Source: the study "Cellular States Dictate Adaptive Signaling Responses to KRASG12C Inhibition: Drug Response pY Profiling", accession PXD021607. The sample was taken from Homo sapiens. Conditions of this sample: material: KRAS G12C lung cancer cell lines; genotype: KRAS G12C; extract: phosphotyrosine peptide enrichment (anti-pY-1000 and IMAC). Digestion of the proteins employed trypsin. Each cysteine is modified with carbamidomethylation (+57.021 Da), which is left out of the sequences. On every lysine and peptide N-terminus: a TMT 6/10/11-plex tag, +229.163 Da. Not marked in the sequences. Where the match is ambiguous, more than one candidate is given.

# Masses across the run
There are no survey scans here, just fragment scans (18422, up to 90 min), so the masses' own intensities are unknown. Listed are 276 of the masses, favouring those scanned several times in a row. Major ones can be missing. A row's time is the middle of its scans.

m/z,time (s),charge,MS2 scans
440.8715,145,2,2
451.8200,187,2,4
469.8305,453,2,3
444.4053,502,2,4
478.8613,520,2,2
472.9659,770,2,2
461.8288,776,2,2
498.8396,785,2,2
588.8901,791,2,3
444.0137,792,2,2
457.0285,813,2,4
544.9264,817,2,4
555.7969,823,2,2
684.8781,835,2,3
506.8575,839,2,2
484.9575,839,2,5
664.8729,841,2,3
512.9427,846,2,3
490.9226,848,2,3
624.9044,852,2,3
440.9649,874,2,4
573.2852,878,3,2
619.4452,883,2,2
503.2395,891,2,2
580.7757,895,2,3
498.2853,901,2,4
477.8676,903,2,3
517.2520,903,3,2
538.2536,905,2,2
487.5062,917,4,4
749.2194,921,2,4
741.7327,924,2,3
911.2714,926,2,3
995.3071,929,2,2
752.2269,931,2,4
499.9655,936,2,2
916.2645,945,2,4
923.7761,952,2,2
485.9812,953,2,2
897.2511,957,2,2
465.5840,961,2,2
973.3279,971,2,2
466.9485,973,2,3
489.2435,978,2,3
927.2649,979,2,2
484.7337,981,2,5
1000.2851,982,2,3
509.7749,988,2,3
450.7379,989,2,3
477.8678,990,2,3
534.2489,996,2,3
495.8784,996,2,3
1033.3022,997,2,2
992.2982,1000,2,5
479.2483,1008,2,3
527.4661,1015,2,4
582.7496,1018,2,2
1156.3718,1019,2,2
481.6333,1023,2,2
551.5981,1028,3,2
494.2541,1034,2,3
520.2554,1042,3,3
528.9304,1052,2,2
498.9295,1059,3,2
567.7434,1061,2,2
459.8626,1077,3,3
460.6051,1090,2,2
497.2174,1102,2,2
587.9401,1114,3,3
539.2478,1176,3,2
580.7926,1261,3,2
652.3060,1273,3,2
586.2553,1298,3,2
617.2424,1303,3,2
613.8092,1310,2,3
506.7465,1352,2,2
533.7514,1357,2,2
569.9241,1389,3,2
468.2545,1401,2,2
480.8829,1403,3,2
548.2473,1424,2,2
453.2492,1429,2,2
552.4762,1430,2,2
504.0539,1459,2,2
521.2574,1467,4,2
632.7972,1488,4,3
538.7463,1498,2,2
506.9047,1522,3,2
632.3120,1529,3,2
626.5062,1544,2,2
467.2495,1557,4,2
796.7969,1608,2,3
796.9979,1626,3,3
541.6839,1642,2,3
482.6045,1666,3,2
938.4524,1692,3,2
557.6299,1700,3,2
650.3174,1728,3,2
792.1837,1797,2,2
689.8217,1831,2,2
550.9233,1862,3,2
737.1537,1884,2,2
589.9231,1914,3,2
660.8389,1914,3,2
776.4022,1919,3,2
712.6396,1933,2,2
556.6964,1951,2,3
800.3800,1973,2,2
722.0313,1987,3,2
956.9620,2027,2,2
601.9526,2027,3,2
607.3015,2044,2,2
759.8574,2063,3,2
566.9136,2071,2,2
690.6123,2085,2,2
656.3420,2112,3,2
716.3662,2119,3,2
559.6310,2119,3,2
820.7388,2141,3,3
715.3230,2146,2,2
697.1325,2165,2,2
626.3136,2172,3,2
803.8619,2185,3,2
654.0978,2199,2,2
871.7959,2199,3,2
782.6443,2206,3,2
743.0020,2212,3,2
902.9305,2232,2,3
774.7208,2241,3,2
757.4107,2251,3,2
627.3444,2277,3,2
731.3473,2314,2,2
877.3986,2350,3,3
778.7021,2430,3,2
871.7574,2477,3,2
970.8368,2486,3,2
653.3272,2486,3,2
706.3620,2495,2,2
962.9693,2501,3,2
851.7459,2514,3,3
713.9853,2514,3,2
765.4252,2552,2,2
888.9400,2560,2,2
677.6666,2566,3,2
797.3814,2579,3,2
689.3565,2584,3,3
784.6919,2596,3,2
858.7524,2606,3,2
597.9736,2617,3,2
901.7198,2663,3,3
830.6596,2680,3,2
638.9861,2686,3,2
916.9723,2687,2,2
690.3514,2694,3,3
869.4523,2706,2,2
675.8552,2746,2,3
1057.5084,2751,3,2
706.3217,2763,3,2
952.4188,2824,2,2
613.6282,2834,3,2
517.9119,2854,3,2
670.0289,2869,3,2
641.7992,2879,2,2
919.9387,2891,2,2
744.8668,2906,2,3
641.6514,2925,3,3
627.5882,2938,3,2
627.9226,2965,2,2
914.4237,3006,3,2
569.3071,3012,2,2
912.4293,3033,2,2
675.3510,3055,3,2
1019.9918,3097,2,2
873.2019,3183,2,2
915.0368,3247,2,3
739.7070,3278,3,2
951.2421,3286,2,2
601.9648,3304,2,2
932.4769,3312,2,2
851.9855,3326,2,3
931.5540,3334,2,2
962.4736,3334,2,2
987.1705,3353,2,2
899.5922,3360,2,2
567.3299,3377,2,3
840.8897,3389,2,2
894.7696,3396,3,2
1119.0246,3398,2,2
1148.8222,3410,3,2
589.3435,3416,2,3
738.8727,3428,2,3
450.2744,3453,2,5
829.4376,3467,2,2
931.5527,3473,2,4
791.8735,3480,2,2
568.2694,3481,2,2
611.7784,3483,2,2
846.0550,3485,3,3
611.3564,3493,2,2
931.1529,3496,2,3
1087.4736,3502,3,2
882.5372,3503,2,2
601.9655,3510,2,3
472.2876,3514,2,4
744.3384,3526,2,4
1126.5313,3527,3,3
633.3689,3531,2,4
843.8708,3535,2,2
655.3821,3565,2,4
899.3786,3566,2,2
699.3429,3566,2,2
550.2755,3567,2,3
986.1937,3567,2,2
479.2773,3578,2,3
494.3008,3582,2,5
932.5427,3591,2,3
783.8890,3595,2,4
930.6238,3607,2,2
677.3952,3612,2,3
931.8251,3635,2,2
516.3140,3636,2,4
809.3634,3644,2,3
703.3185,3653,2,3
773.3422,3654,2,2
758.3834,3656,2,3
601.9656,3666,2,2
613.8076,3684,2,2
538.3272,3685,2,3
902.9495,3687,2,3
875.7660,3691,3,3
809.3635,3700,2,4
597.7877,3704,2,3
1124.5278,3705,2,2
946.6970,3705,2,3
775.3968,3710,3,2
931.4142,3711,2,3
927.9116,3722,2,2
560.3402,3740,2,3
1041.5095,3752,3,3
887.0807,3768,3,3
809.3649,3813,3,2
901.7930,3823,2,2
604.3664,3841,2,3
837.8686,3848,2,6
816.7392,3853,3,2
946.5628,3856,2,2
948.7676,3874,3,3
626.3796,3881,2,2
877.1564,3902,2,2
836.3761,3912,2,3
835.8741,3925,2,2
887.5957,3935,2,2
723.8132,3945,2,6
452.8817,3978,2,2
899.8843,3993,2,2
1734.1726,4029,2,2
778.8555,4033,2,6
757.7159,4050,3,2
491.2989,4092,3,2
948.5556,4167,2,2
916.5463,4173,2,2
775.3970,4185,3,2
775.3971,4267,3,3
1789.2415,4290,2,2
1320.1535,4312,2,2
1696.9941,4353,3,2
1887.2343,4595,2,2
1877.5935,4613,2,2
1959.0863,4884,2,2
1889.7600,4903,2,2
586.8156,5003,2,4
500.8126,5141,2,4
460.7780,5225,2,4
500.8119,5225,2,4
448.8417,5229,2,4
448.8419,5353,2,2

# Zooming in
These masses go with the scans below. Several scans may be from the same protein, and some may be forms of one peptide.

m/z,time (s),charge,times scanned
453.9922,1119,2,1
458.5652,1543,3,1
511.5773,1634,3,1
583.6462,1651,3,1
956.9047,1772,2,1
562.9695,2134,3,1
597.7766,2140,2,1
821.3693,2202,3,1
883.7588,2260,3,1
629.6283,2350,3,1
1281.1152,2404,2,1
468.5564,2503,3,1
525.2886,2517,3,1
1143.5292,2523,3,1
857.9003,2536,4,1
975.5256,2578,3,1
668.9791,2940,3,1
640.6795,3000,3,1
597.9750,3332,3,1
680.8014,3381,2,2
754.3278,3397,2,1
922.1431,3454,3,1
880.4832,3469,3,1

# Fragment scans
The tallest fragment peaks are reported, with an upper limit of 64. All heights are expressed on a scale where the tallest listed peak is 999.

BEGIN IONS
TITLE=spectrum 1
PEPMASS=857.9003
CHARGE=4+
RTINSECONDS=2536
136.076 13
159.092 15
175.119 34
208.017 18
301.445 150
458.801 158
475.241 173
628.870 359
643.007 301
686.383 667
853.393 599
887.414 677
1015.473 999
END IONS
Ranking:
- ESKLPQDDDRPADEY[Phospho]DQPWEWNR via the M+1 peak [fairly confident, 90%]
Protein: SH2 domain-containing adapter protein B (SHB, Q15464)
Peak identities:
y1: 175.119
y3: 475.241
y6: 887.414
y7: 1015.473
b4^2: 458.801
b7^2: 628.870
b8^2: 686.383
p-17^4: 853.393
Imm-Y: 136.076
Imm-W: 159.092

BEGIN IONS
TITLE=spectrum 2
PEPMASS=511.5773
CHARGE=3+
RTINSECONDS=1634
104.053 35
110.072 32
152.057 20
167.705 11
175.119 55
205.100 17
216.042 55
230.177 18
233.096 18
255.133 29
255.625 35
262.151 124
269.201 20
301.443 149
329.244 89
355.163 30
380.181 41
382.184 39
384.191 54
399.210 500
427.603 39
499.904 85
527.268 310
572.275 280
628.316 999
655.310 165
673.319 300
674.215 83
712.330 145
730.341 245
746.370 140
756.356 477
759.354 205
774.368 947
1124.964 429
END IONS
Ranking:
- VY[Phospho]TTMTQHSR [confident, 99%]
Protein: Protein AHNAK2 (AHNAK2, Q8IVF2)
Peak identities:
y1: 175.119
y2: 262.151
y3: 399.210
y4: 527.268
y5: 628.316
y6: 759.354
y6^2: 380.181
b1: 329.244
b2: 572.275
b3: 673.319
b4: 774.368
y3-17: 382.184
y4-18^2: 255.133
y4-17^2: 255.625
b3-18: 655.310
b4-18: 756.356
a4: 746.370
int. TM-28: 205.100
int. TM: 233.096
Imm-M: 104.053
Imm-H: 110.072
Imm-Y(ph): 216.042

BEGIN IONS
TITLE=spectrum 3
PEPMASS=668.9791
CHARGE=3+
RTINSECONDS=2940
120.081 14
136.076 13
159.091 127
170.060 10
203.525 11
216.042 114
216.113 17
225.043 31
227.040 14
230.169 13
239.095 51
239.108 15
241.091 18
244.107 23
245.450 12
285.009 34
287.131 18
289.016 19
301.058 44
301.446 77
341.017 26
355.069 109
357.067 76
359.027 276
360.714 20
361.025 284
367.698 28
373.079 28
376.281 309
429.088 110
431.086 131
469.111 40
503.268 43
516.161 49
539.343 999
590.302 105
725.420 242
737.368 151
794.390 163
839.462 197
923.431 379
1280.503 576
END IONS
Ranking:
- DGTSFGEY[Phospho]GGWYK [confident, 99%]
Protein: Kinesin light chain 1 (KLC1, Q07866)
Peak identities:
y1: 376.281
y2: 539.343
y3: 725.420
y5: 839.462
b3: 503.268
b4: 590.302
b5: 737.368
b6: 794.390
b7: 923.431
b10: 1280.503
int. GW-28: 216.113
int. GW: 244.107
int. Y[Phospho]G: 301.058
int. EY[Phospho]-18: 355.069
int. EY[Phospho]: 373.079
Imm-F: 120.081
Imm-Y: 136.076
Imm-W: 159.091
Imm-Y(ph): 216.042
cleaved tag: 230.169

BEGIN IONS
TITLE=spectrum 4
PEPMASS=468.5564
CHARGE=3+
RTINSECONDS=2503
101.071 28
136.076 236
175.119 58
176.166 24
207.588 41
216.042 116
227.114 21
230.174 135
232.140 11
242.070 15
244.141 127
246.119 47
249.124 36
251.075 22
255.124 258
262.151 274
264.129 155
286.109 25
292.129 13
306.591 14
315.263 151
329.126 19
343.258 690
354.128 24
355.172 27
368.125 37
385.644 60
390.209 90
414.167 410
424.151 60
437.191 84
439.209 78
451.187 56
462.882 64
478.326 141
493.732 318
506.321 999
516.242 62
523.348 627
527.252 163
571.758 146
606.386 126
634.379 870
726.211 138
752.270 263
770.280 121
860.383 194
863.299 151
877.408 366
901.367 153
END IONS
Ranking: unidentified

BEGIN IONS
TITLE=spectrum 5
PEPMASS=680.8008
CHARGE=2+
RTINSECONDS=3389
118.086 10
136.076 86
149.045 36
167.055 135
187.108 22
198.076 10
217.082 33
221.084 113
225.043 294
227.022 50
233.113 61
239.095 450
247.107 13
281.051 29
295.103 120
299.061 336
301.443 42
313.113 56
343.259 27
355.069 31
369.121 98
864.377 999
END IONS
Ranking:
- IY[Phospho]YDYTDV [tentative, 60%]
- IYY[Phospho]DYTDV [doubtful, 35%]
Localization is not certain.
Protein: G-protein coupled receptor 87 (GPR87, Q9BY21)
Peak identities (best match):
y1: 118.086
y2: 233.113
b1: 343.259
b4: 864.377
Imm-Y: 136.076

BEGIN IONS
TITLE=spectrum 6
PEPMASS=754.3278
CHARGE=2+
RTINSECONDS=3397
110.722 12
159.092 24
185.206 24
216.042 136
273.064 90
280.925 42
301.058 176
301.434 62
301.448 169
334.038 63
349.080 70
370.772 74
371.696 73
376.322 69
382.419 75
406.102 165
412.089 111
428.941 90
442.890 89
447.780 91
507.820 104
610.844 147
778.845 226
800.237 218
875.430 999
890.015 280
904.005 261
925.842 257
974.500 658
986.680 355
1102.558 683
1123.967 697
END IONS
Ranking:
- VMNWDVQGY[Phospho]S [fairly confident, 90%]
Protein: MARVEL domain-containing protein 2 (MARVELD2, Q8N4S9)
Peak identities:
y2: 349.080
y3: 406.102
b5: 875.430
b6: 974.500
b7: 1102.558
Imm-W: 159.092
Imm-Y(ph): 216.042

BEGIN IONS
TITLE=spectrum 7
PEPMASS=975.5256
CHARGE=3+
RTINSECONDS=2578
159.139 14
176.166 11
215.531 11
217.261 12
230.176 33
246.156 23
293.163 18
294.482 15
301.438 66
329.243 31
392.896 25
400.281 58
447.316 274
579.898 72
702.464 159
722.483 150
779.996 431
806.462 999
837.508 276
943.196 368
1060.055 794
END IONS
Ranking:
- KDKVTIADDY[Phospho]SDPFDAK [fairly confident, 90%]
Protein: SH2 domain-containing adapter protein B (SHB, Q15464)
Peak identities:
y2: 447.316
y5: 806.462
b2: 702.464
b4^2: 579.898
b7^2: 722.483
b8^2: 779.996
b9^2: 837.508
b12^2: 1060.055

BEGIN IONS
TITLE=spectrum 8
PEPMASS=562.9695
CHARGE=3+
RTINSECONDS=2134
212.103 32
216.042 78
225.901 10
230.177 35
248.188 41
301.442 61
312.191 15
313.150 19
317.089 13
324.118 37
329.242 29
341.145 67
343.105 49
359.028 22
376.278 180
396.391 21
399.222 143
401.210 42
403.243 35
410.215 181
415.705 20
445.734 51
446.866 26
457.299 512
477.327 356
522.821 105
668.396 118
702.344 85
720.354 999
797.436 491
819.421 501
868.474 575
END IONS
Ranking:
- VQPNEAVY[Phospho]TK [confident, 99%]
Protein: Glucose-6-phosphate 1-dehydrogenase (G6PD, P11413)
Peak identities:
y1: 376.278
y2: 477.327
y3: 720.354
y4: 819.421
y4^2: 410.215
y5^2: 445.734
b1: 329.242
b2: 457.299
b4: 668.396
b5: 797.436
b6: 868.474
y3-18: 702.344
y4-18^2: 401.210
int. PN: 212.103
int. PNE: 341.145
int. VY[Phospho]: 343.105
Imm-Y(ph): 216.042

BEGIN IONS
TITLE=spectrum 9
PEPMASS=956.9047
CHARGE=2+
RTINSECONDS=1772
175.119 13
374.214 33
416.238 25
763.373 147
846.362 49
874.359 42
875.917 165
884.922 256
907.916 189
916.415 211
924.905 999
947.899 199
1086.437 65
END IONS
Ranking:
- GESAGY[Phospho]M[Oxidation]EPYEAQR [leaning, 80%]
- GES[Phospho]AGYM[Oxidation]EPYEAQR [doubtful, 10%]
Localization is not certain.
Protein: SH2 domain-containing adapter protein B (SHB, Q15464)
Peak identities (best match):
y1: 175.119
y3: 374.214
y6: 763.373
b2: 416.238
b6: 874.359
b8-64: 1086.437
a6: 846.362
p-98^2: 907.916
p-64^2: 924.905
p-18^2: 947.899

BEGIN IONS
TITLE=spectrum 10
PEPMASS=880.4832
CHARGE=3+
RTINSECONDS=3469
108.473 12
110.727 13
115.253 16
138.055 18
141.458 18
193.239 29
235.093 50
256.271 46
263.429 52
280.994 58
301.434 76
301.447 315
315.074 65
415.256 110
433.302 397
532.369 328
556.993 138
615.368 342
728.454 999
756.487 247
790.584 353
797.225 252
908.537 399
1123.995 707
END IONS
Ranking:
- NAISLPQLNQAAY[Phospho]DSLVVGK [leaning, 75%]
- NAISLPQLNQAAYDS[Phospho]LVVGK [doubtful, 10%]
Localization is not certain.
Protein: Cdc42 effector protein 1 (CDC42EP1, Q00587)
Peak identities (best match):
y2: 433.302
y3: 532.369
b2: 415.256
b4: 615.368
b5: 728.454
int. AY[Phospho]: 315.074

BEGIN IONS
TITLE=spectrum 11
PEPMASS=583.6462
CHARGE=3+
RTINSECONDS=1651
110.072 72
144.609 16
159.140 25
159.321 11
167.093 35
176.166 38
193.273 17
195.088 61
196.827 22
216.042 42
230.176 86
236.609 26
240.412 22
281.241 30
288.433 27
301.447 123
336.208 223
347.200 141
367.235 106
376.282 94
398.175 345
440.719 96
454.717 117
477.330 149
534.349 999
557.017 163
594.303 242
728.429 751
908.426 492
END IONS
Ranking:
- HGQY[Phospho]LIGHGTK [confident, 99%]
Protein: Ephrin type-B receptor 4 (EPHB4, P54760)
Peak identities:
y1: 376.282
y2: 477.330
y3: 534.349
y4^2: 336.208
y5: 728.429
b1: 367.235
b4^2: 398.175
b5: 908.426
b5^2: 454.717
int. GH-28: 167.093
int. GH: 195.088
Imm-H: 110.072
Imm-Y(ph): 216.042

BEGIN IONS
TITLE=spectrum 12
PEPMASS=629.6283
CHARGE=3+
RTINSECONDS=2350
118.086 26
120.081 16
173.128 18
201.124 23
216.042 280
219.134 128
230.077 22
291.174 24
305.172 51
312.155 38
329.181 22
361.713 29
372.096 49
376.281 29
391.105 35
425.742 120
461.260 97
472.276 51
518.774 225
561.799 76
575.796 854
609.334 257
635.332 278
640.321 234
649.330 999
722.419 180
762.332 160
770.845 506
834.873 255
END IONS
Ranking:
- QNHLQADNFY[Phospho]QTV [confident, 99%]
Protein: Cysteine-rich motor neuron 1 protein (CRIM1, Q9NZV1)
Peak identities:
y1: 118.086
y2: 219.134
b2: 472.276
b3: 609.334
b3^2: 305.172
b4: 722.419
b4^2: 361.713
b5^2: 425.742
b6^2: 461.260
b7^2: 518.774
b8^2: 575.796
b9^2: 649.330
b10^2: 770.845
b11^2: 834.873
y2-18: 201.124
y3-18: 329.181
b9-18^2: 640.321
b10-17^2: 762.332
int. DN: 230.077
int. Y[Phospho]Q: 372.096
int. FY[Phospho]: 391.105
Imm-F: 120.081
Imm-Y(ph): 216.042

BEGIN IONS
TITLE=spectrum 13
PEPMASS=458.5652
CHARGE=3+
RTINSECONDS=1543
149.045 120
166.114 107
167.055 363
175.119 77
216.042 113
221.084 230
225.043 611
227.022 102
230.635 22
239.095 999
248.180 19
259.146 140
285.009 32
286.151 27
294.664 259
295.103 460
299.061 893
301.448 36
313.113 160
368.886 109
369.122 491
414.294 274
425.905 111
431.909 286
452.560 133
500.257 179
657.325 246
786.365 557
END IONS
Ranking:
- ALY[Phospho]EAGERR [confident, 99%]
Protein: Annexin A1 (ANXA1, P04083)
Peak identities:
y1: 175.119
y2^2: 166.114
y3^2: 230.635
y4^2: 259.146
y5^2: 294.664
b2: 414.294
b3: 657.325
b4: 786.365
y4-17: 500.257
y5-17^2: 286.151
p-98^3: 425.905
p-18^3: 452.560
Imm-Y(ph): 216.042

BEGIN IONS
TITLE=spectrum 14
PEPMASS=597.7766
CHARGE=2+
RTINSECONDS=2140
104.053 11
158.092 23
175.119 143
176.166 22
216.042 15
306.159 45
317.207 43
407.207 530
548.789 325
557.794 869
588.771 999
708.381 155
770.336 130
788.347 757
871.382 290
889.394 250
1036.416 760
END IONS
Ranking:
- SIY[Phospho]DTMR [confident, 98%]
Protein: Microtubule-actin cross-linking factor 1, isoforms 6/7 (MACF1, O94854)
Peak identities:
y1: 175.119
y2: 306.159
y3: 407.207
b1: 317.207
b4: 788.347
b5: 889.394
y1-17: 158.092
b4-18: 770.336
b5-18: 871.382
p-98^2: 548.789
p-18^2: 588.771
Imm-M: 104.053
Imm-Y(ph): 216.042

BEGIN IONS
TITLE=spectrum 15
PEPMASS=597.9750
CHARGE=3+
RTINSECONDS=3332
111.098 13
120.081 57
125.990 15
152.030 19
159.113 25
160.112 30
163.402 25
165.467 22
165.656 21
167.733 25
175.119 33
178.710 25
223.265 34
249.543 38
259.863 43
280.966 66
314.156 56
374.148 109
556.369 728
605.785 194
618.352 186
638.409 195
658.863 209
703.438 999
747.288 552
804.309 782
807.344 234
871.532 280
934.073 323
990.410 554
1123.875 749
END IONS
Ranking:
- IVNFVSVGPTY[Phospho]MR [confident, 98%]
Protein: Interleukin-4 receptor subunit alpha (IL4R, P24394)
Peak identities:
y1: 175.119
y5: 747.288
y5^2: 374.148
y6: 804.309
y8: 990.410
b3: 556.369
b4: 703.438
Imm-F: 120.081

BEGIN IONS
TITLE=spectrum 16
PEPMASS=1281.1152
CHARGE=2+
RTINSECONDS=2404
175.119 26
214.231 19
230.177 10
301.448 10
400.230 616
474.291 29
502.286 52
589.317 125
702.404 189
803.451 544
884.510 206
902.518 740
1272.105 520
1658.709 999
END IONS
Ranking:
- SGQSLTVPESTY[Phospho]TSIQGDPQR via the M+1 peak [leaning, 80%]
- anything else [doubtful, 20%]
Protein: Phosphoprotein associated with glycosphingolipid-enriched microdomains 1 (PAG1, Q9NWQ8), if the peptide is right
Peak identities:
y1: 175.119
y3: 400.230
y14: 1658.709
b3: 502.286
b4: 589.317
b5: 702.404
b6: 803.451
b7: 902.518
b7-18: 884.510
a3: 474.291
p-17^2: 1272.105

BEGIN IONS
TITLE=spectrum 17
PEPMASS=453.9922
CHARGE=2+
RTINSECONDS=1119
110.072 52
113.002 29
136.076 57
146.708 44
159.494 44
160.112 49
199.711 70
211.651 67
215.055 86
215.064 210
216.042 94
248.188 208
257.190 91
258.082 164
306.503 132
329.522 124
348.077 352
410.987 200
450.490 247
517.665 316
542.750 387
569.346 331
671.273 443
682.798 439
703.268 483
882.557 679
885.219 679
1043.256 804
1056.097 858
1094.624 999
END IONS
Ranking: no reliable match

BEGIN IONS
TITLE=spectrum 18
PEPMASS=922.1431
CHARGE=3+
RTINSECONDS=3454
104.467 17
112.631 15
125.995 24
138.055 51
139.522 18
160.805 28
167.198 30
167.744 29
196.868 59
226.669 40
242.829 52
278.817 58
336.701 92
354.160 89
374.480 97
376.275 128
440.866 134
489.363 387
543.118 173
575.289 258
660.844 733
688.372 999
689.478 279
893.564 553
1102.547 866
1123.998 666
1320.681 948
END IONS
Ranking:
- ESEIPTSEIQTPSY[Phospho]GFSLLK [fairly confident, 90%]
Protein: Protein AHNAK2 (AHNAK2, Q8IVF2)
Peak identities:
y1: 376.275
y2: 489.363
y4: 689.478
y6: 893.564
y9: 1320.681
y9^2: 660.844
b3: 575.289
b4: 688.372
b8: 1102.547

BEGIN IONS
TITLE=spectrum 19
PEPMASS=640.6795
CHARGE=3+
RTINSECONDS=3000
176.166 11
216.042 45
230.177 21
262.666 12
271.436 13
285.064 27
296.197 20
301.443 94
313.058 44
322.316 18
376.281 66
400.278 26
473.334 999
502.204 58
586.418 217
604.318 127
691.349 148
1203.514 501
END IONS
Ranking:
- ASSESSY[Phospho]LSILPK [leaning, 70%]
- ASSESSYLS[Phospho]ILPK [doubtful, 10%]
- anything else [doubtful, 20%]
Localization is not certain.
Protein: Pleckstrin homology-like domain family B member 2 (PHLDB2, Q86SQ0)
Peak identities (best match):
y1: 376.281
y2: 473.334
y3: 586.418
b4: 604.318
b5: 691.349
b9-18: 1203.514
Imm-Y(ph): 216.042

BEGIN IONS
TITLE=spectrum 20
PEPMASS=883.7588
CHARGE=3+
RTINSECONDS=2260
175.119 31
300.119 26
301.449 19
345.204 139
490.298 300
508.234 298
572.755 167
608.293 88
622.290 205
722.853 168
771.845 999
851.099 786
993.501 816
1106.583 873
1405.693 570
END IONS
Ranking:
- DRRY[Phospho]DEVPSDLPYQDTTIR via the M+1 peak [fairly confident, 90%]
Protein: MARVEL domain-containing protein 2 (MARVELD2, Q8N4S9)
Peak identities:
y1: 175.119
y4: 490.298
y8: 993.501
y9: 1106.583
y12: 1405.693
b1: 345.204
b5^2: 508.234
b6^2: 572.755
b7^2: 622.290
b10^2: 771.845
int. PSD: 300.119

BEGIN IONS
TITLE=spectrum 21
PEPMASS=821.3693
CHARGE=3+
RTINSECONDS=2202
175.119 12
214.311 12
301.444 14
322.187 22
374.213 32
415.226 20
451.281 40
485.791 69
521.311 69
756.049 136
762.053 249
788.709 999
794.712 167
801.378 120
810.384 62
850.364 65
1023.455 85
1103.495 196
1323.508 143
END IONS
Ranking:
- AGKGES[Phospho]AGY[Phospho]MEPYEAQR [fairly confident, 85%]
- anything else [doubtful, 15%]
Protein: SH2 domain-containing adapter protein B (SHB, Q15464)
Peak identities:
y1: 175.119
y3: 374.213
y8: 1023.455
y10: 1323.508
b5^2: 451.281
b11^2: 850.364
b6-98^2: 485.791
b7-98^2: 521.311
b11-98^2: 801.378
p-98^3: 788.709

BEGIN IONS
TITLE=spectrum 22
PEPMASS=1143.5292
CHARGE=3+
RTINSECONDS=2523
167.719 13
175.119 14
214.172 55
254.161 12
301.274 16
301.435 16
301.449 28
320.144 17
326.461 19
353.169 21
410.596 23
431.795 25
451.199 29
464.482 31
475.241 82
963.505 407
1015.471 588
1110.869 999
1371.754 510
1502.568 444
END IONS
Ranking:
- ESKLPQDDDRPADEY[Phospho]DQPWEWNR via the M+1 peak [tentative, 60%]
- anything else [tentative, 40%]
Protein: SH2 domain-containing adapter protein B (SHB, Q15464), if the peptide is right
Peak identities:
y1: 175.119
y3: 475.241
y7: 1015.471
y10: 1502.568
b8: 1371.754
b13^2: 963.505
int. RP: 254.161

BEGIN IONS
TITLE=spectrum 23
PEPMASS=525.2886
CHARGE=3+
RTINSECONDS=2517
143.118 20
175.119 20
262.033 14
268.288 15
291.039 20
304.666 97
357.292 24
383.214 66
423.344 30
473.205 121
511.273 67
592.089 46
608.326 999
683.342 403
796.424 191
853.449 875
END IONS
Ranking:
- Y[Phospho]PILGIPQAHR [confident, 99%]
Protein: Mitotic interactor and substrate of PLK1 (MISP, Q8IVT2)
Peak identities:
y1: 175.119
y3: 383.214
y4: 511.273
y5: 608.326
y5^2: 304.666
b1: 473.205
b3: 683.342
b4: 796.424
b5: 853.449

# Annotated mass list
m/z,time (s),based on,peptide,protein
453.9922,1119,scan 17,no label,-
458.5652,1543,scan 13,ALY[Phospho]EAGERR,ANXA1
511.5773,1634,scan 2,VY[Phospho]TTMTQHSR,AHNAK2
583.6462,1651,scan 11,HGQY[Phospho]LIGHGTK,EPHB4
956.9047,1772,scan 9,GESAGY[Phospho]M[Oxidation]EPYEAQR (site uncertain),SHB
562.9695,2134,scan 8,VQPNEAVY[Phospho]TK,G6PD
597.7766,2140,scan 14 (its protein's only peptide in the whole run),SIY[Phospho]DTMR,MACF1 (rests on one peptide)
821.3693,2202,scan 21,AGKGES[Phospho]AGY[Phospho]MEPYEAQR,SHB
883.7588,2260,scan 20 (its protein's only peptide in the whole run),DRRY[Phospho]DEVPSDLPYQDTTIR via the M+1 peak,MARVELD2 (rests on one peptide)
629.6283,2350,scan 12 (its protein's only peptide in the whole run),QNHLQADNFY[Phospho]QTV,CRIM1 (rests on one peptide)
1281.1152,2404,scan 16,SGQSLTVPESTY[Phospho]TSIQGDPQR via the M+1 peak (uncertain),"PAG1, if the peptide is right"
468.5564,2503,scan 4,no label,-
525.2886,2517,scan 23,Y[Phospho]PILGIPQAHR,MISP
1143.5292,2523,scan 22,ESKLPQDDDRPADEY[Phospho]DQPWEWNR via the M+1 peak (uncertain),"SHB, if the peptide is right"
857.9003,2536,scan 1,ESKLPQDDDRPADEY[Phospho]DQPWEWNR via the M+1 peak,SHB
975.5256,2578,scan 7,KDKVTIADDY[Phospho]SDPFDAK,SHB
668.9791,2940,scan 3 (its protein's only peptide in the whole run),DGTSFGEY[Phospho]GGWYK,KLC1 (rests on one peptide)
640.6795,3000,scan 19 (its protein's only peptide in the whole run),ASSESSY[Phospho]LSILPK (site uncertain),PHLDB2 (rests on one peptide)
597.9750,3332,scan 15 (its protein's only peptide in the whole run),IVNFVSVGPTY[Phospho]MR,IL4R (rests on one peptide)
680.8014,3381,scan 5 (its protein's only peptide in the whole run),IY[Phospho]YDYTDV (site uncertain),GPR87 (rests on one peptide)
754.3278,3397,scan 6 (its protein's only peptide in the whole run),VMNWDVQGY[Phospho]S,MARVELD2 (rests on one peptide)
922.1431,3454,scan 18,ESEIPTSEIQTPSY[Phospho]GFSLLK,AHNAK2
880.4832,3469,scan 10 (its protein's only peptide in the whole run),NAISLPQLNQAAY[Phospho]DSLVVGK (site uncertain),CDC42EP1 (rests on one peptide)

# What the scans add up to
- Scans 1, 7, 9 and 21: 4 peptides of SH2 domain-containing adapter protein B (SHB, Q15464). These scans cover residues 237-253, 260-276 and 322-344 of its 509 residues. Scan 22 may belong here too.
- Scans 2 and 18: 2 peptides of Protein AHNAK2 (AHNAK2, Q8IVF2). These scans cover residues 5503-5522 and 5534-5543 of its 5795 residues.
- Scans 6 and 20: 2 peptides of MARVEL domain-containing protein 2 (MARVELD2, Q8N4S9). These scans cover residues 11-29 and 549-558 of its 558 residues.